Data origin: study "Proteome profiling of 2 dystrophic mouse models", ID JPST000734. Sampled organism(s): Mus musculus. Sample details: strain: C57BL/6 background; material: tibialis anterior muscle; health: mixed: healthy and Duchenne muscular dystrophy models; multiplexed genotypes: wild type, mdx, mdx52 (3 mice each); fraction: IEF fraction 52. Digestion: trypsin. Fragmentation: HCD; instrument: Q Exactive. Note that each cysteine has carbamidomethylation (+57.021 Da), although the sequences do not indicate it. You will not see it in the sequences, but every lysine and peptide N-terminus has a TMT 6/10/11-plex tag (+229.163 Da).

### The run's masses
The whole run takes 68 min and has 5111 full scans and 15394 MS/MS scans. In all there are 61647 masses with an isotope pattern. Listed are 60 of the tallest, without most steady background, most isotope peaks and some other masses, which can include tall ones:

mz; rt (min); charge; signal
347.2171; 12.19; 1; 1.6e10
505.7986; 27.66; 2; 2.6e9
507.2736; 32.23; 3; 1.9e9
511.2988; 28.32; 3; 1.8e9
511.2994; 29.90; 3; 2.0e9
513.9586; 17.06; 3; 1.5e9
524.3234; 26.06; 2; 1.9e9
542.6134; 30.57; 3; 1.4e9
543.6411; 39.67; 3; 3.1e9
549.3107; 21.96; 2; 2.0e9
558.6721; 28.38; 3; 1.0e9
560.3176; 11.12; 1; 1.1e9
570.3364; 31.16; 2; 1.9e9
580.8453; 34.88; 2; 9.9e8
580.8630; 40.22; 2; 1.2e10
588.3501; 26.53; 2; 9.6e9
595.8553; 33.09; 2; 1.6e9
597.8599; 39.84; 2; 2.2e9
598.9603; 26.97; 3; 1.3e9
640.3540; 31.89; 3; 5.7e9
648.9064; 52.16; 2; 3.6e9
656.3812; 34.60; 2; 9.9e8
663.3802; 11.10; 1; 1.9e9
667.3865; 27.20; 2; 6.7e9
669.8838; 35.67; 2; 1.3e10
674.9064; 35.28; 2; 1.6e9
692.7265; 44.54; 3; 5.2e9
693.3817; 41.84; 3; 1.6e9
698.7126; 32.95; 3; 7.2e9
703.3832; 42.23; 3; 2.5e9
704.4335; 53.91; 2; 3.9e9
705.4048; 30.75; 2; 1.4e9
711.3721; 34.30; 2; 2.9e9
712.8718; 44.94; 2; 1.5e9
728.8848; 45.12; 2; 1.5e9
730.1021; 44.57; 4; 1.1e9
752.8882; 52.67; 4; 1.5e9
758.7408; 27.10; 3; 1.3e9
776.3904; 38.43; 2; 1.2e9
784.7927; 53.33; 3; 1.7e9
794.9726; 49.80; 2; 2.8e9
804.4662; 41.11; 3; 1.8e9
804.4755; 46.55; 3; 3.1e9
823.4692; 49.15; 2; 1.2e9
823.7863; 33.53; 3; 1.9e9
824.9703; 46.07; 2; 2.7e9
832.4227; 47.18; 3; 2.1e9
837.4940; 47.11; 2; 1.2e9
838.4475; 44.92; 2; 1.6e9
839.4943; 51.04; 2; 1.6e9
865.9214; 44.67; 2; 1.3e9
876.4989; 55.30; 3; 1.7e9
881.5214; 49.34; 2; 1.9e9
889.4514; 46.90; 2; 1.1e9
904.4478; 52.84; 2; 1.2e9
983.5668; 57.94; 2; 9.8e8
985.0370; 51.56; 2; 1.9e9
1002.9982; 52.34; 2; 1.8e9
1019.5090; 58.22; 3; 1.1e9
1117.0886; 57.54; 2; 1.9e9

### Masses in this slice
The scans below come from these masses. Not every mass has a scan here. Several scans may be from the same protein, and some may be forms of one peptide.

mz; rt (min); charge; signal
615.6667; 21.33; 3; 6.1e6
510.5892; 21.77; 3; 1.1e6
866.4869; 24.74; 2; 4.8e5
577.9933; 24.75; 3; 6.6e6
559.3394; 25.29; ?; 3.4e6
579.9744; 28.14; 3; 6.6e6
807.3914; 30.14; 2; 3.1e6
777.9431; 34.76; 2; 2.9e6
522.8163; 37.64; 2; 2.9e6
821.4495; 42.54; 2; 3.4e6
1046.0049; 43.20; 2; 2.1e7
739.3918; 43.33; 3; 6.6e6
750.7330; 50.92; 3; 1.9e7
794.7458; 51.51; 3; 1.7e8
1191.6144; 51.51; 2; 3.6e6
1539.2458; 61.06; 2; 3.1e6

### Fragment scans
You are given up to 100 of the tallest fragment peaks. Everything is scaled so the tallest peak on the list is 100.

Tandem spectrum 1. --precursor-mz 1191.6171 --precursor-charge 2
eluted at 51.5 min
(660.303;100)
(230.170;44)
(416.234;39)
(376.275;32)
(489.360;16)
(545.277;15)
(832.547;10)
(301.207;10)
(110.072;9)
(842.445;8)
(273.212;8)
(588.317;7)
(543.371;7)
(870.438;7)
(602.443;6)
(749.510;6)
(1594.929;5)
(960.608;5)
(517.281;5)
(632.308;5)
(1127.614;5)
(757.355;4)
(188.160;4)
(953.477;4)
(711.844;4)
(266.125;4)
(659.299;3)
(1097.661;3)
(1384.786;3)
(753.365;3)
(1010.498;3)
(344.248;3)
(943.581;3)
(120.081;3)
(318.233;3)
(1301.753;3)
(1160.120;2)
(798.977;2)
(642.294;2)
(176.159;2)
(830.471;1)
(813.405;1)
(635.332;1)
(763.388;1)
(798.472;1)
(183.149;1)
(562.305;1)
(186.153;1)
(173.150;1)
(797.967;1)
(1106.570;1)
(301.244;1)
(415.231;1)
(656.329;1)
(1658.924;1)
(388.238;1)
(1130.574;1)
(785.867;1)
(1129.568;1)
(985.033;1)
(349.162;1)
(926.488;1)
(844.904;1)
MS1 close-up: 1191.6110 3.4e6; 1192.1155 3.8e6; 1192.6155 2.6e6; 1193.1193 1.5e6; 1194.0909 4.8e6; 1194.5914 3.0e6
Fragment annotation:
ion	m/z
y1 +K	376.28
y2 +L	489.36
y3 +L	602.44
y4 +F	749.51
b1 +A	301.21
b2 +D	416.23
b3 +E	545.28
b4 +D	660.30
b5 +P	757.36
b6 +I	870.44
y5-CH4SO	832.55
y6-CH4SO	960.61
y7-CH4SO	1097.66
y9-CH4SO	1301.75
y12-CH4SO	1658.92
b4-H2O	642.29
b7-CH4SO	953.48
b8-CH4SO	1010.50
a1	273.21
a2	388.24
a3	517.28
a4	632.31
a6	842.45
internal HQ	266.13
imm H	110.07
imm F	120.08
whole tag	230.17
Best candidate: ADEDPIM(+15.99)GFHQM(+15.99)FLLK, 0.99

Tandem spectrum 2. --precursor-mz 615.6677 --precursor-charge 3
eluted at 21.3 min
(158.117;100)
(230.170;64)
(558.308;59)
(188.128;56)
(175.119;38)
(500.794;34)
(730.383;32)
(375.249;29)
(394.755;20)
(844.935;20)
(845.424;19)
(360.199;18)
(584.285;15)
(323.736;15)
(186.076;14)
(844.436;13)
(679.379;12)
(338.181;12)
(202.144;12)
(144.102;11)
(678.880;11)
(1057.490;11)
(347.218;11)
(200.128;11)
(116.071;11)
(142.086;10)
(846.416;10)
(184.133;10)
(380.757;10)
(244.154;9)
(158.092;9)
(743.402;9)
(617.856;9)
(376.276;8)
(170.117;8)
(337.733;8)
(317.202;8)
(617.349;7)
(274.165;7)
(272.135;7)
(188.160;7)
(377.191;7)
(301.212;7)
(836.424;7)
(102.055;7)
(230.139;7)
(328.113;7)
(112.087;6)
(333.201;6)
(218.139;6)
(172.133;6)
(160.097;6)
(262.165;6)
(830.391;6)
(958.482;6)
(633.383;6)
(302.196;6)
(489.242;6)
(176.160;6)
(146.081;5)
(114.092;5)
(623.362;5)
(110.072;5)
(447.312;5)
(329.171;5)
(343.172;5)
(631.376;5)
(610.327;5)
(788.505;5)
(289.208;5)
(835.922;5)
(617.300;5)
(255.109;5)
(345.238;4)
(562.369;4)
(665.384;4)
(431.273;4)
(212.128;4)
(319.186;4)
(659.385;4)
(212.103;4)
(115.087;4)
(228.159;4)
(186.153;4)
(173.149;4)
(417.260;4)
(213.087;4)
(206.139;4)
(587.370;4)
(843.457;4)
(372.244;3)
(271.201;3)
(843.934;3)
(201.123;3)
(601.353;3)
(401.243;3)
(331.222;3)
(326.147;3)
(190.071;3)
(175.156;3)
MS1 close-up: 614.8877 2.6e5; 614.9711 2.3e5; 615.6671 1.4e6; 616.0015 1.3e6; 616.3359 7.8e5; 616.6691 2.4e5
Fragment annotation:
ion	m/z
y1 +R	175.12
y3 +AN	360.20
y4 +E	489.24
y5 +Q	617.30
y6 +L	730.38
y9 +PDD	1057.49
b1 +S	317.20
b2++ +K	337.73
b3 +N	788.51
b3++	394.76
b5++ +PD	500.79
b6++ +D	558.31
b8++ +LQ	678.88
b9++ +E	743.40
y1-NH3	158.09
y2-NH3	272.14
y3-NH3	343.17
a1	289.21
internal PDD	328.11
imm E	102.06
imm R-NH3	112.09
whole tag	230.17
b8++ isotope	679.38
Best candidate: SKNPDDLQEANR, 0.99

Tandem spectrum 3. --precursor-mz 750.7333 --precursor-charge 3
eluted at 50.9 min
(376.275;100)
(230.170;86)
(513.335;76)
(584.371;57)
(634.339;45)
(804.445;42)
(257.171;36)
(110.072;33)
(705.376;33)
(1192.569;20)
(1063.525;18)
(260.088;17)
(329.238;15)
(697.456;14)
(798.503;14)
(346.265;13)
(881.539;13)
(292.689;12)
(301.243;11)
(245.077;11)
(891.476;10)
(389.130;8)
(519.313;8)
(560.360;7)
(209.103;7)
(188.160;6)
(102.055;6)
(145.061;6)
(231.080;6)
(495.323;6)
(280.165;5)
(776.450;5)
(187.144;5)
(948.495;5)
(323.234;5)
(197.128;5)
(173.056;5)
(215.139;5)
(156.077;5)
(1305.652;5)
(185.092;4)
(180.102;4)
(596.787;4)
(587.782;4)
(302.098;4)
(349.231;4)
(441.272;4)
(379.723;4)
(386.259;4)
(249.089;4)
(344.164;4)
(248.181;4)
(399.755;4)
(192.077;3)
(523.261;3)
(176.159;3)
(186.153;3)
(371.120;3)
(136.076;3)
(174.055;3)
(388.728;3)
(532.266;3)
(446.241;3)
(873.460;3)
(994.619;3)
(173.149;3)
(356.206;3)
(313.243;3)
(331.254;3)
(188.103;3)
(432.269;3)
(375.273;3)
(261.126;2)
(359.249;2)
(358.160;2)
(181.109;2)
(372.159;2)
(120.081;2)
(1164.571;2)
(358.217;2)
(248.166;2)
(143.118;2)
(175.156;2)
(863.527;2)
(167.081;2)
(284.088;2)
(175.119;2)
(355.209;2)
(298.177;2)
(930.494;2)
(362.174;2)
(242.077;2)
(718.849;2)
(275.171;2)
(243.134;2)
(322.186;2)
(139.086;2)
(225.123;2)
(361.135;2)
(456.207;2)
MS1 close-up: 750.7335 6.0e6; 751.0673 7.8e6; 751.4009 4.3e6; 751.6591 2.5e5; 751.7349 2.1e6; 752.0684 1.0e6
Fragment annotation:
ion	m/z
y1 +K	376.28
y2 +H	513.34
y2++	257.17
y3 +A	584.37
y3++	292.69
y4 +L	697.46
y4++	349.23
y5 +T	798.50
y5++	399.76
b1 +V	329.24
b2 +W(+3.99)	519.31
b3 +D	634.34
b4 +A	705.38
b5 +V	804.45
b6 +S	891.48
b7 +G	948.50
b8 +D	1063.53
b9 +E	1192.57
b10 +L	1305.65
y1-NH3	359.25
y2-H2O	495.32
y6-CH4SO	881.54
y7-CH4SO	994.62
b6-H2O	873.46
b7-H2O	930.49
a1	301.24
a5	776.45
a9	1164.57
internal SG	145.06
internal GD	173.06
internal AH-CO	181.11
internal TL-CO	187.14
internal TL-H2O	197.13
internal AH	209.10
internal TL	215.14
internal EL-H2O	225.12
internal M(+15.99)T-H2O	231.08
internal SGD-H2O	242.08
internal EL	243.13
internal DE	245.08
internal M(+15.99)T	249.09
internal SGD	260.09
internal LM(+15.99)	261.13
internal GDE-H2O	284.09
internal GDE	302.10
internal LAH	322.19
internal LM(+15.99)T-H2O	344.16
internal DEL	358.16
internal LM(+15.99)T	362.17
internal SGDE	389.13
imm E	102.06
imm H	110.07
whole tag	230.17
Best candidate: VW(+3.99)DAVSGDELM(+15.99)TLAHK, 0.90

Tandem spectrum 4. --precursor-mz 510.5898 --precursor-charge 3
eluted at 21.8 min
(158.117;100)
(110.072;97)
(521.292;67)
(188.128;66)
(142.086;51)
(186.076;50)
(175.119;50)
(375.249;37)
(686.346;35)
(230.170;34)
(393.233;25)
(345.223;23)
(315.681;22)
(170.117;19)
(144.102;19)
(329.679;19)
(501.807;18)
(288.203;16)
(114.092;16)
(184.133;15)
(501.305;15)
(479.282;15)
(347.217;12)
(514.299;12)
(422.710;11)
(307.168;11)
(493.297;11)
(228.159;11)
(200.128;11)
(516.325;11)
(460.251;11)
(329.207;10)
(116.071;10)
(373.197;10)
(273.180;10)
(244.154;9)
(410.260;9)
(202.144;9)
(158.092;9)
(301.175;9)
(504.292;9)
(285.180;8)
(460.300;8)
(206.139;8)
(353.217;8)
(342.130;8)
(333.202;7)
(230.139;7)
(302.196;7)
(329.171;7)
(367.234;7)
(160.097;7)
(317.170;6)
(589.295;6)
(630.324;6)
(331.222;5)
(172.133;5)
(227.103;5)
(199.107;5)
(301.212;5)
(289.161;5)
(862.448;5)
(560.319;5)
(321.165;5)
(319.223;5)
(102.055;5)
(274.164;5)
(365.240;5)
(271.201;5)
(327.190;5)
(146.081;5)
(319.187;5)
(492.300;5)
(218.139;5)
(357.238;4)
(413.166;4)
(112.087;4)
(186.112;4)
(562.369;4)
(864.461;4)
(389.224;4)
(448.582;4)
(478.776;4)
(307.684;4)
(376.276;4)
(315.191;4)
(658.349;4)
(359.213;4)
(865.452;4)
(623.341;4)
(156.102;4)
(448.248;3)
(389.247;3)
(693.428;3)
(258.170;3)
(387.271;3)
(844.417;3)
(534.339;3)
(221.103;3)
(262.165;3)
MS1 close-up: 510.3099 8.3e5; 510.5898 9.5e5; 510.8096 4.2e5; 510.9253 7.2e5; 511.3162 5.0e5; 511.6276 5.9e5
Fragment annotation:
ion	m/z
y1 +R	175.12
y3 +AV	345.22
y4 +D	460.25
y5 +E	589.30
y6 +P	686.35
b1 +Y	393.23
b2 +Q	521.29
b3 +H	658.35
b3++	329.68
b5 +AD	844.42
b5++	422.71
y1-NH3	158.09
b3-NH3++	321.17
a1	365.24
a2	493.30
internal DPE	342.13
internal ADPE	413.17
imm E	102.06
imm H	110.07
imm R-NH3	112.09
whole tag	230.17
Best candidate: YQHADPEDAVR, 0.99

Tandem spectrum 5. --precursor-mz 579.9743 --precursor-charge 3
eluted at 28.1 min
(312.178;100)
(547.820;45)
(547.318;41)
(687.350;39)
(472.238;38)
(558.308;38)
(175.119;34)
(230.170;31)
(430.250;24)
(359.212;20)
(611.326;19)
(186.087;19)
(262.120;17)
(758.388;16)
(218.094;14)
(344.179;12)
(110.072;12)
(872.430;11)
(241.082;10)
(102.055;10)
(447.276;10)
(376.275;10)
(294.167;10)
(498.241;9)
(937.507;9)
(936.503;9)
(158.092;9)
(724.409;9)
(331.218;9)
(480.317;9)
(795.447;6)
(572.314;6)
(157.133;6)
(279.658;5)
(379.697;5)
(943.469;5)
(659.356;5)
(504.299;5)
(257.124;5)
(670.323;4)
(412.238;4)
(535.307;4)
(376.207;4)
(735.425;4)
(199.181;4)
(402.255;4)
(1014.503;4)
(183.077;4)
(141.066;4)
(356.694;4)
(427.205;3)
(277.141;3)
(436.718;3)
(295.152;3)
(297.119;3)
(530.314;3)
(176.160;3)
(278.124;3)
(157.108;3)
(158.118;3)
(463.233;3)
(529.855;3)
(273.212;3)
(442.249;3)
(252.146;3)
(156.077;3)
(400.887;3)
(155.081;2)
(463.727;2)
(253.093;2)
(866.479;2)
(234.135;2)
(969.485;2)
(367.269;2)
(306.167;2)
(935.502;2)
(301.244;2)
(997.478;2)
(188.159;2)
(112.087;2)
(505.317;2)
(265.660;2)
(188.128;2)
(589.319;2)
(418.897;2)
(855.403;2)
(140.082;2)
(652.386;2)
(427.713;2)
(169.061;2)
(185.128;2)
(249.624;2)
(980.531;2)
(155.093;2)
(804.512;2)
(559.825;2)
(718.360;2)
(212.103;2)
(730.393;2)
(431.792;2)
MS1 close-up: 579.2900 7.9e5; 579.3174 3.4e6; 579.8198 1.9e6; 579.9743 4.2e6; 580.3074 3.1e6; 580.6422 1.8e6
Fragment annotation:
ion	m/z
y1 +R	175.12
y2 +H	312.18
y3 +D	427.21
y4 +A	498.24
y4++	249.62
y5 +L	611.33
y5++	306.17
y6 +I	724.41
y7 +A	795.45
y8 +A	866.48
y9 +N	980.53
b1 +E	359.21
b2 +A	430.25
b3 +Q	558.31
b4 +E	687.35
b5 +A	758.39
b6 +N	872.43
b7 +A	943.47
b8 +A	1014.50
y1-H2O	157.11
y1-NH3	158.09
y2-H2O	294.17
y2-NH3	295.15
b2-H2O	412.24
b4-NH3	670.32
b6-NH3	855.40
b8-NH3	997.48
a1	331.22
a2	402.26
a3	530.31
a4	659.36
a5	730.39
internal AI-CO	157.13
internal AI	185.13
internal AN	186.09
internal DH	253.09
internal ANA	257.12
imm E	102.06
imm H	110.07
imm R-NH3	112.09
whole tag	230.17
Best candidate: EAQEANAAILADHR, 0.99

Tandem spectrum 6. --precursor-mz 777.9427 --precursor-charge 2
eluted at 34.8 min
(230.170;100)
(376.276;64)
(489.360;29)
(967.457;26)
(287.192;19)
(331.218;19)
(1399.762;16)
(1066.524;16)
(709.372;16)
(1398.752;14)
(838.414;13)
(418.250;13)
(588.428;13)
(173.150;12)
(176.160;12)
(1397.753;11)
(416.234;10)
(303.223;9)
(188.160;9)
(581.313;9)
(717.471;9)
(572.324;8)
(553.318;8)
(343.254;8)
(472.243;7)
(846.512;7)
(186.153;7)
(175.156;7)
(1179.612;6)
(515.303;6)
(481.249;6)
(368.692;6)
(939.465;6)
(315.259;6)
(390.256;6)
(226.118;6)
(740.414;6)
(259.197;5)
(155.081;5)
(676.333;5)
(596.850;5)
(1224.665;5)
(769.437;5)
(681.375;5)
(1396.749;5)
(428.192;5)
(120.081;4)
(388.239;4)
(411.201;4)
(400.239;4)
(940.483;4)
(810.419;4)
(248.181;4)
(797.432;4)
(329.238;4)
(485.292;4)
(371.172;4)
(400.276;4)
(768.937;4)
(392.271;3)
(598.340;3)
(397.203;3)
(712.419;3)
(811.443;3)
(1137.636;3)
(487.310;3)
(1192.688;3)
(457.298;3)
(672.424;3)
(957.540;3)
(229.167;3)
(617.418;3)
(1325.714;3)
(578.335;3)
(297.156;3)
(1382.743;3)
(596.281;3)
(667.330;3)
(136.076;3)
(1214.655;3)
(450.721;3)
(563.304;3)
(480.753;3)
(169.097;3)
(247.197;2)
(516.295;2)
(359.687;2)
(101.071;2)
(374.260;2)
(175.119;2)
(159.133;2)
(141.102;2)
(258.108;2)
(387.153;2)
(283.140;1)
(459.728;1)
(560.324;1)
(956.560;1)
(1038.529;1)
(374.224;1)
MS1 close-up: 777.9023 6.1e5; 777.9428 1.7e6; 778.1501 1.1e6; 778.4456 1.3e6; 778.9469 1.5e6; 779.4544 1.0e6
Fragment annotation:
ion	m/z
y1 +K	376.28
y2 +I	489.36
y3 +V	588.43
y4 +E	717.47
y5 +E	846.51
y7 +YQ	1137.64
y8 +S	1224.67
b1 +T	331.22
b2 +S	418.25
b3 +Y	581.31
b4 +Q	709.37
b5 +E	838.41
b6 +E	967.46
b7 +V	1066.52
b8 +I	1179.61
y6-H2O	956.56
y6-NH3	957.54
b2-H2O	400.24
b3-H2O	563.30
a1	303.22
a2	390.26
a3	553.32
a4	681.38
a5	810.42
a6	939.47
a7	1038.53
precursor-H2O++	768.94
precursor-NH3++	769.44
internal QEE	387.15
imm Q	101.07
imm Y	136.08
whole tag	230.17
Best candidate: TSYQEEVIK, 0.99

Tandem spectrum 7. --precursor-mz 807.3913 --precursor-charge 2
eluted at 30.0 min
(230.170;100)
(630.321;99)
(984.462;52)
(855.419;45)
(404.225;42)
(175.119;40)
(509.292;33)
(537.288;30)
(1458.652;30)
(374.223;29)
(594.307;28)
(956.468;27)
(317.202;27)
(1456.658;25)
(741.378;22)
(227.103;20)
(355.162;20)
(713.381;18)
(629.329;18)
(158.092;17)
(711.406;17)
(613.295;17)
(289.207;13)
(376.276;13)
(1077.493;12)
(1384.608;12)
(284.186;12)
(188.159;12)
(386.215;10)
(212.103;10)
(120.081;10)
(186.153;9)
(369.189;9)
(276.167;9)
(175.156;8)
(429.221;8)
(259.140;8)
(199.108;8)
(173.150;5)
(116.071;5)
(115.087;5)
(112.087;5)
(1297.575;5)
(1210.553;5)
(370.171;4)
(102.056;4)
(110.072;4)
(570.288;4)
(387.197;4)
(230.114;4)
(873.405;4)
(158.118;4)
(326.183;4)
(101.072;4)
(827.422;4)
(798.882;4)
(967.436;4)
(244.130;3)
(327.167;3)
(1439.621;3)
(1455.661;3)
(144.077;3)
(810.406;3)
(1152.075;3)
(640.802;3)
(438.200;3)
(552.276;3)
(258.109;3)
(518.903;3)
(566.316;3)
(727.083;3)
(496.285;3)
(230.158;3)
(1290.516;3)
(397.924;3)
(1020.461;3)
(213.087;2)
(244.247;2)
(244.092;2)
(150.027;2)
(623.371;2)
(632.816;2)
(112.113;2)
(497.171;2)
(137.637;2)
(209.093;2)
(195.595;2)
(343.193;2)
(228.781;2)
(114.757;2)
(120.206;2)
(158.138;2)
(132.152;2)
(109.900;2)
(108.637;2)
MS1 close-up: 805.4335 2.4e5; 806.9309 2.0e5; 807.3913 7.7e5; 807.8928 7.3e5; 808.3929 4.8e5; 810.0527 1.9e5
Fragment annotation:
ion	m/z
y1 +R	175.12
y2 +T	276.17
y3 +Q	404.23
y5 +PE	630.32
y7 +NE	873.41
y9 +GF	1077.49
y11 +GY	1297.58
b1 +S	317.20
b2 +G	374.22
b3 +Y	537.29
b4 +G	594.31
b5 +F	741.38
b6 +N	855.42
b7 +E	984.46
b9 +PE	1210.55
y1-NH3	158.09
y2-NH3	259.14
y3-H2O	386.22
y3-NH3	387.20
y5-NH3	613.30
b7-NH3	967.44
a1	289.21
a3	509.29
a4	566.32
a5	713.38
a6	827.42
a7	956.47
precursor-NH3++	798.88
internal EP-CO	199.11
internal EP-H2O	209.09
internal QT-H2O	212.10
internal EP	227.10
internal QT	230.11
internal NE	244.09
internal EQ	258.11
internal PEQ	355.16
imm Q	101.07
imm E	102.06
imm R-NH3	112.09
imm F	120.08
whole tag	230.17
Best candidate: SGYGFNEPEQTR, 0.99

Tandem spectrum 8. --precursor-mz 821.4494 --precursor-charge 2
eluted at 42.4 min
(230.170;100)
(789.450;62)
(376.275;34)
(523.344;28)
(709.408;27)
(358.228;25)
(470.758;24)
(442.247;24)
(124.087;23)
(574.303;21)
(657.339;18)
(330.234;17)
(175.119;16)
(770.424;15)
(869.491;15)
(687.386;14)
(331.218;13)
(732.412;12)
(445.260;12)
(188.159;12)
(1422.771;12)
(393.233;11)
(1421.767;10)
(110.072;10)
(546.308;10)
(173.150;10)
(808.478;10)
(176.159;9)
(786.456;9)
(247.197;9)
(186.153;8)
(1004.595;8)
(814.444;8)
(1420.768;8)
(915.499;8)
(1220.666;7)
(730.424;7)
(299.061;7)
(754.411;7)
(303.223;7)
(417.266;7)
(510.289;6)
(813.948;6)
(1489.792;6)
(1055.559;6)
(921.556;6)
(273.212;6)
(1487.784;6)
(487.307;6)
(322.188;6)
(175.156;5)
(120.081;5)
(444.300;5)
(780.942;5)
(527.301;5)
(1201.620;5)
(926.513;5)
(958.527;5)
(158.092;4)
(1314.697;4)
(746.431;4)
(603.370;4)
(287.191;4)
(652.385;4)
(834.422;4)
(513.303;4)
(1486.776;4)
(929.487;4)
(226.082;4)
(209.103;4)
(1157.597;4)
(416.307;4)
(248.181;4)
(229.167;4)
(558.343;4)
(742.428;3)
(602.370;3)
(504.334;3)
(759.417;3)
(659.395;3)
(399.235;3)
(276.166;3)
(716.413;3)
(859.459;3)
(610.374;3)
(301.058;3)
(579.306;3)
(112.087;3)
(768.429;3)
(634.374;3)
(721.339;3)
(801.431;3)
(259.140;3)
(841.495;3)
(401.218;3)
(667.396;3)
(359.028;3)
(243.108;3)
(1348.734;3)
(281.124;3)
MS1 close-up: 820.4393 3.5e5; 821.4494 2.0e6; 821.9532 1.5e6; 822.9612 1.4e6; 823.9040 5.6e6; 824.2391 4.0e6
Fragment annotation:
ion	m/z
y1 +K	376.28
y2 +F	523.34
y3 +E	652.39
y4 +G	709.41
y5 +V	808.48
y6 +L	921.56
b1 +Q	358.23
b2 +S	445.26
b3 +E	574.30
b4 +M(+15.99)	721.34
b5 +L	834.42
y3-H2O	634.37
y7-CH4SO	1004.60
y9-CH4SO	1220.67
b4-CH4SO	657.34
b5-CH4SO	770.42
b6-CH4SO	869.49
b7-CH4SO	926.51
b8-CH4SO	1055.56
a1	330.23
a2	417.27
a3	546.31
precursor-CH4SO++	789.45
imm F	120.08
whole tag	230.17
Best candidate: QSEM(+15.99)LVGEFK, 0.99

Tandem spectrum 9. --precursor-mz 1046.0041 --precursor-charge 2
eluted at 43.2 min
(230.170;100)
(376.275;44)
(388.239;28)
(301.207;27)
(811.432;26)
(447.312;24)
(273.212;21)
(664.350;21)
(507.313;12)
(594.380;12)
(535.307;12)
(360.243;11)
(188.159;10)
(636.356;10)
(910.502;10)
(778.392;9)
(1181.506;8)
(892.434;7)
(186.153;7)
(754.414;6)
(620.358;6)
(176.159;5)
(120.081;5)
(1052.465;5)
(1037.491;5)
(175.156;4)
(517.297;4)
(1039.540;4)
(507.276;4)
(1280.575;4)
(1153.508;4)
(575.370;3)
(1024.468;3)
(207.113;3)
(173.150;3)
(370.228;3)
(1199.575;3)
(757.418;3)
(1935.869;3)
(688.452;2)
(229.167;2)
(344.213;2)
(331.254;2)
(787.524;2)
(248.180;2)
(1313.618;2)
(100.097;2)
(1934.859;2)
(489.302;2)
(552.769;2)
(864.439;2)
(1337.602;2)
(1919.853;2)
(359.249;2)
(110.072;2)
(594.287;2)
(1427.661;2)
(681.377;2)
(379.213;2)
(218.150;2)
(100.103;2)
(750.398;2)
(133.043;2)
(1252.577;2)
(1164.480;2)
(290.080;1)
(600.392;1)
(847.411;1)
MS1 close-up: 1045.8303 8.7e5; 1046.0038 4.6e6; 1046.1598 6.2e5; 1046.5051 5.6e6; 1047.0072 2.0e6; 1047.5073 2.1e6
Fragment annotation:
ion	m/z
y1 +K	376.28
y2 +A	447.31
y3 +F	594.38
y4 +C	754.41
y5 +G	811.43
y6 +V	910.50
y7 +E	1039.54
y8 +C	1199.58
y9 +N	1313.62
y10 +N	1427.66
b1 +A	301.21
b2 +S	388.24
b3 +F	535.31
b4 +E	664.35
b5 +N	778.39
b6 +N	892.43
b7 +C	1052.47
b8 +E	1181.51
b9 +V	1280.58
b10 +G	1337.60
y1-NH3	359.25
b2-H2O	370.23
b3-H2O	517.30
b8-NH3	1164.48
a1	273.21
a2	360.24
a3	507.31
a4	636.36
a5	750.40
a6	864.44
a7	1024.47
a8	1153.51
a9	1252.58
precursor-NH3++	1037.49
internal CE	290.08
imm F	120.08
imm C(cam)	133.04
whole tag	230.17
Best candidate: ASFENNCEVGCFAK, 0.99

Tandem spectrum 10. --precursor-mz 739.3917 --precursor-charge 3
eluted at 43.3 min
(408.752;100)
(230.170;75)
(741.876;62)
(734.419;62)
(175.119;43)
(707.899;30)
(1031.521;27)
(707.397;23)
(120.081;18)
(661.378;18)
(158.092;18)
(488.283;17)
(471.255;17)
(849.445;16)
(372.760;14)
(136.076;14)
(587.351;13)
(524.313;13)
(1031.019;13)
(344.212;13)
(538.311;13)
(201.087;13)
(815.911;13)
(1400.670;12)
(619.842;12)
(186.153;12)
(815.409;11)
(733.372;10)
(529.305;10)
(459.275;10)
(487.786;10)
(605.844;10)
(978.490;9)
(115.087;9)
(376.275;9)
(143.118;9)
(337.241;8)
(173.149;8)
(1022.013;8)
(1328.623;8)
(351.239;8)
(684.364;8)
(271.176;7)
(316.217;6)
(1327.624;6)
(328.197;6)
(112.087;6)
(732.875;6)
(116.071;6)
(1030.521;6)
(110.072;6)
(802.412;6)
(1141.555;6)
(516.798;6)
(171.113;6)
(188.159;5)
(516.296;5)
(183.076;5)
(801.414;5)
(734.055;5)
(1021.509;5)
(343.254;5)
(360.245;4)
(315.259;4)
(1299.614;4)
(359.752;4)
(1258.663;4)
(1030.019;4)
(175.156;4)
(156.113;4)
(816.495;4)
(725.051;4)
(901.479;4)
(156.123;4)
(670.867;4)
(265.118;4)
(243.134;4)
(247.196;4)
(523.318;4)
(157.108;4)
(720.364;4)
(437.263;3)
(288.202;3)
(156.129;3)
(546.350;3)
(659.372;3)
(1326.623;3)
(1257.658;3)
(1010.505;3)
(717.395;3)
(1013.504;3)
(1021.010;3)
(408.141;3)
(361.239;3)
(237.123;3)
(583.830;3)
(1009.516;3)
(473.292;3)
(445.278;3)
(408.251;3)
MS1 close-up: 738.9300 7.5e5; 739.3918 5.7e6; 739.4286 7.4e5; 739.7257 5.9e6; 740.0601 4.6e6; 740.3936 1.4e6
Fragment annotation:
ion	m/z
y1 +R	175.12
y2 +L	288.20
y4 +E(+14.02)G	488.28
y5 +V	587.35
y6 +F	734.42
y7 +D	849.45
y8 +E	978.49
y9 +Y	1141.56
y11 +GT	1299.61
y12 +T	1400.67
b1 +N	344.21
b2++ +K	351.24
b3 +D	816.50
b3++	408.75
b4++ +T	459.28
b5++ +G	487.79
b6++ +T	538.31
b7++ +Y	619.84
b8++ +E	684.36
b9++ +D	741.88
b10++ +F	815.41
y1-H2O	157.11
y1-NH3	158.09
y2-NH3	271.18
y3-NH3	328.20
y4-NH3	471.26
y6-NH3	717.40
b6-H2O++	529.31
b9-H2O++	732.88
a1	316.22
internal GL-CO	143.12
internal GL	171.11
internal E(+14.02)G-H2O	183.08
internal E(+14.02)G	201.09
internal TY-CO	237.12
internal VE(+14.02)	243.13
internal TY	265.12
internal YED	408.14
internal KD	473.29
imm R-NH3	112.09
imm F	120.08
imm Y	136.08
whole tag	230.17
b9-H2O++ isotope	733.37
b10++ isotope	815.91
Best candidate: NKDTGTYEDFVE(+14.02)GLR, 0.90

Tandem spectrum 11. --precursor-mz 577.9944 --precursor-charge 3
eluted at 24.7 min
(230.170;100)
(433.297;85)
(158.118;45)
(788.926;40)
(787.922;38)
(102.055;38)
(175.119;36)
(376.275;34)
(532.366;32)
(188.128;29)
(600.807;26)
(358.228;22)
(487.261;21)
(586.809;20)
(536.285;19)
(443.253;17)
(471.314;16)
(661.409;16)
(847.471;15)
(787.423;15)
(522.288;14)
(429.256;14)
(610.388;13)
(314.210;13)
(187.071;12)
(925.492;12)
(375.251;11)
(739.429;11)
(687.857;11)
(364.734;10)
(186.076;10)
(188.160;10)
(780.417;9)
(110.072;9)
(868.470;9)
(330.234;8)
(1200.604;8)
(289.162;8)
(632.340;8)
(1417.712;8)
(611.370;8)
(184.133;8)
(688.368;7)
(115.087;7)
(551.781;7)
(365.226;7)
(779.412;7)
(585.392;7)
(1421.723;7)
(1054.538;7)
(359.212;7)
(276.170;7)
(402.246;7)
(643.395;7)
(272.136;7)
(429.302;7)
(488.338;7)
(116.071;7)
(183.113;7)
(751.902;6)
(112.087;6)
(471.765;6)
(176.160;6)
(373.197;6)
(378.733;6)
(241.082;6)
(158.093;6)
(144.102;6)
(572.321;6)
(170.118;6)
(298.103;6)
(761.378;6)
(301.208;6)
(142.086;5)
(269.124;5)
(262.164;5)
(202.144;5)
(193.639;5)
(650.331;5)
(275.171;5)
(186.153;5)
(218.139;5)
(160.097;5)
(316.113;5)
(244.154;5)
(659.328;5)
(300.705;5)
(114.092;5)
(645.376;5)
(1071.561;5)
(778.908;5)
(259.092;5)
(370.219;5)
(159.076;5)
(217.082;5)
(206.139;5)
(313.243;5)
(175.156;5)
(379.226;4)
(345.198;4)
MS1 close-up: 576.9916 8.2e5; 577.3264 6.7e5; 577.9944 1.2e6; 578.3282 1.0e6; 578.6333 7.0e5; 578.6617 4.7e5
Fragment annotation:
ion	m/z
y1 +K	376.28
y2 +G	433.30
y3 +V	532.37
y4 +E	661.41
y6 +GE	847.47
b1 +Q	358.23
b2 +L	471.31
b3++ +R	314.21
b4++ +E	378.73
b5++ +E	443.25
b6++ +G	471.77
b7 +E	1071.56
b7++	536.29
b8 +E	1200.60
b8++	600.81
y4-H2O	643.40
b3-NH3	610.39
b4-NH3	739.43
b4-NH3++	370.22
b5-NH3	868.47
b6-NH3	925.49
b7-NH3	1054.54
a1	330.23
precursor-NH3+++	572.32
internal EEG-H2O	298.10
internal EEG	316.11
imm E	102.06
imm R-NH3	112.09
whole tag	230.17
Best candidate: QLREEGEEVGK, 0.99

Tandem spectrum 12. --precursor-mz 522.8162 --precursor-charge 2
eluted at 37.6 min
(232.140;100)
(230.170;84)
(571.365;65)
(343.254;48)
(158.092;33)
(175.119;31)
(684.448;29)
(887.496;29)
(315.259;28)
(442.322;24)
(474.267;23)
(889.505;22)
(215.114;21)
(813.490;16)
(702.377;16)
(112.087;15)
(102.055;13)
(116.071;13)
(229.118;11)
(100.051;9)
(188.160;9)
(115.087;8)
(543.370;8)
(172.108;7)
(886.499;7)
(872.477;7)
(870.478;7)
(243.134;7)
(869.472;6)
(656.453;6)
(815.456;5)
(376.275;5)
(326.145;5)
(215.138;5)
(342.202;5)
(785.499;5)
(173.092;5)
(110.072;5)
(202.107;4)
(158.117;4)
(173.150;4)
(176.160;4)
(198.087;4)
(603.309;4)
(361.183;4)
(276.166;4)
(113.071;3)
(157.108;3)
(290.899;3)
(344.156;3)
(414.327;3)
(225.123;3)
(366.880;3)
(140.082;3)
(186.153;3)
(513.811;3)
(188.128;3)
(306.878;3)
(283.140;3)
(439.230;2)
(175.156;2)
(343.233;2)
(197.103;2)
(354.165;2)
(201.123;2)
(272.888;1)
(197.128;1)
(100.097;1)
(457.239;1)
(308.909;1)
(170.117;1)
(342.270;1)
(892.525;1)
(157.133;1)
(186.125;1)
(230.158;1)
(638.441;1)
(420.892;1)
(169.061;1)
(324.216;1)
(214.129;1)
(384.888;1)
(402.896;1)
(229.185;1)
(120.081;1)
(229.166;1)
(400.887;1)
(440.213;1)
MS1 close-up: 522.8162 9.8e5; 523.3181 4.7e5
Fragment annotation:
ion	m/z
y1 +R	175.12
y2 +G	232.14
y3 +E	361.18
y4 +L	474.27
y5 +E	603.31
y6 +V	702.38
b1 +I	343.25
b2 +V	442.32
b3 +E	571.37
b4 +L	684.45
b5 +E	813.49
y1-H2O	157.11
y1-NH3	158.09
y2-H2O	214.13
y2-NH3	215.11
y3-NH3	344.16
y4-NH3	457.24
a1	315.26
a2	414.33
a3	543.37
a4	656.45
a5	785.50
precursor-H2O++	513.81
internal VE-CO	201.12
internal EL-CO	215.14
internal EL-H2O	225.12
internal VE	229.12
internal EL	243.13
internal VEL	342.20
imm E	102.06
imm R-NH3	112.09
whole tag	230.17
Best candidate: IVELEGR, 0.99

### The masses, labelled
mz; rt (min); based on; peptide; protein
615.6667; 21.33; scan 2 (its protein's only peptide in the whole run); SKNPDDLQEANR; Gga3 (rests on one peptide)
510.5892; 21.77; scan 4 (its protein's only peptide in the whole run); YQHADPEDAVR; Napepld (rests on one peptide)
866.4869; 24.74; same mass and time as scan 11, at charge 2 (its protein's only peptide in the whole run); QLREEGEEVGK; Ccdc12 (rests on one peptide)
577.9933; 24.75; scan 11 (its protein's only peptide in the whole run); QLREEGEEVGK; Ccdc12 (rests on one peptide)
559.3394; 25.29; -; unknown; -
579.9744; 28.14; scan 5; EAQEANAAILADHR; Uaca
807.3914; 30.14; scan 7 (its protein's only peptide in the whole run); SGYGFNEPEQTR; Znf326 (rests on one peptide)
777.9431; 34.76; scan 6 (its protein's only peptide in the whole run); TSYQEEVIK; Adcy9 (rests on one peptide)
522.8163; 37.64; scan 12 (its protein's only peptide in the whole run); IVELEGR; Golm1 (rests on one peptide)
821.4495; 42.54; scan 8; QSEM(+15.99)LVGEFK; Uaca
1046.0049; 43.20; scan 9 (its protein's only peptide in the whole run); ASFENNCEVGCFAK; Eif6 (rests on one peptide)
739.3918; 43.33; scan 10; NKDTGTYEDFVE(+14.02)GLR; Myl3
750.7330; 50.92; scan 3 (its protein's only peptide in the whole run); VW(+3.99)DAVSGDELM(+15.99)TLAHK; Strap (rests on one peptide)
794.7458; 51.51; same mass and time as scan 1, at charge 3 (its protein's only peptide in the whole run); ADEDPIM(+15.99)GFHQM(+15.99)FLLK; Nutf2 (rests on one peptide)
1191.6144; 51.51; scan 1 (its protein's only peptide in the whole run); ADEDPIM(+15.99)GFHQM(+15.99)FLLK; Nutf2 (rests on one peptide)
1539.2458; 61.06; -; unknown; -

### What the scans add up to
- Scans 5 and 8: 2 peptides of Uveal autoantigen with coiled-coil domains and ankyrin repeats (Uaca, Q8CGB3). These scans cover residues 574-583 and 943-956 of its 1411 residues.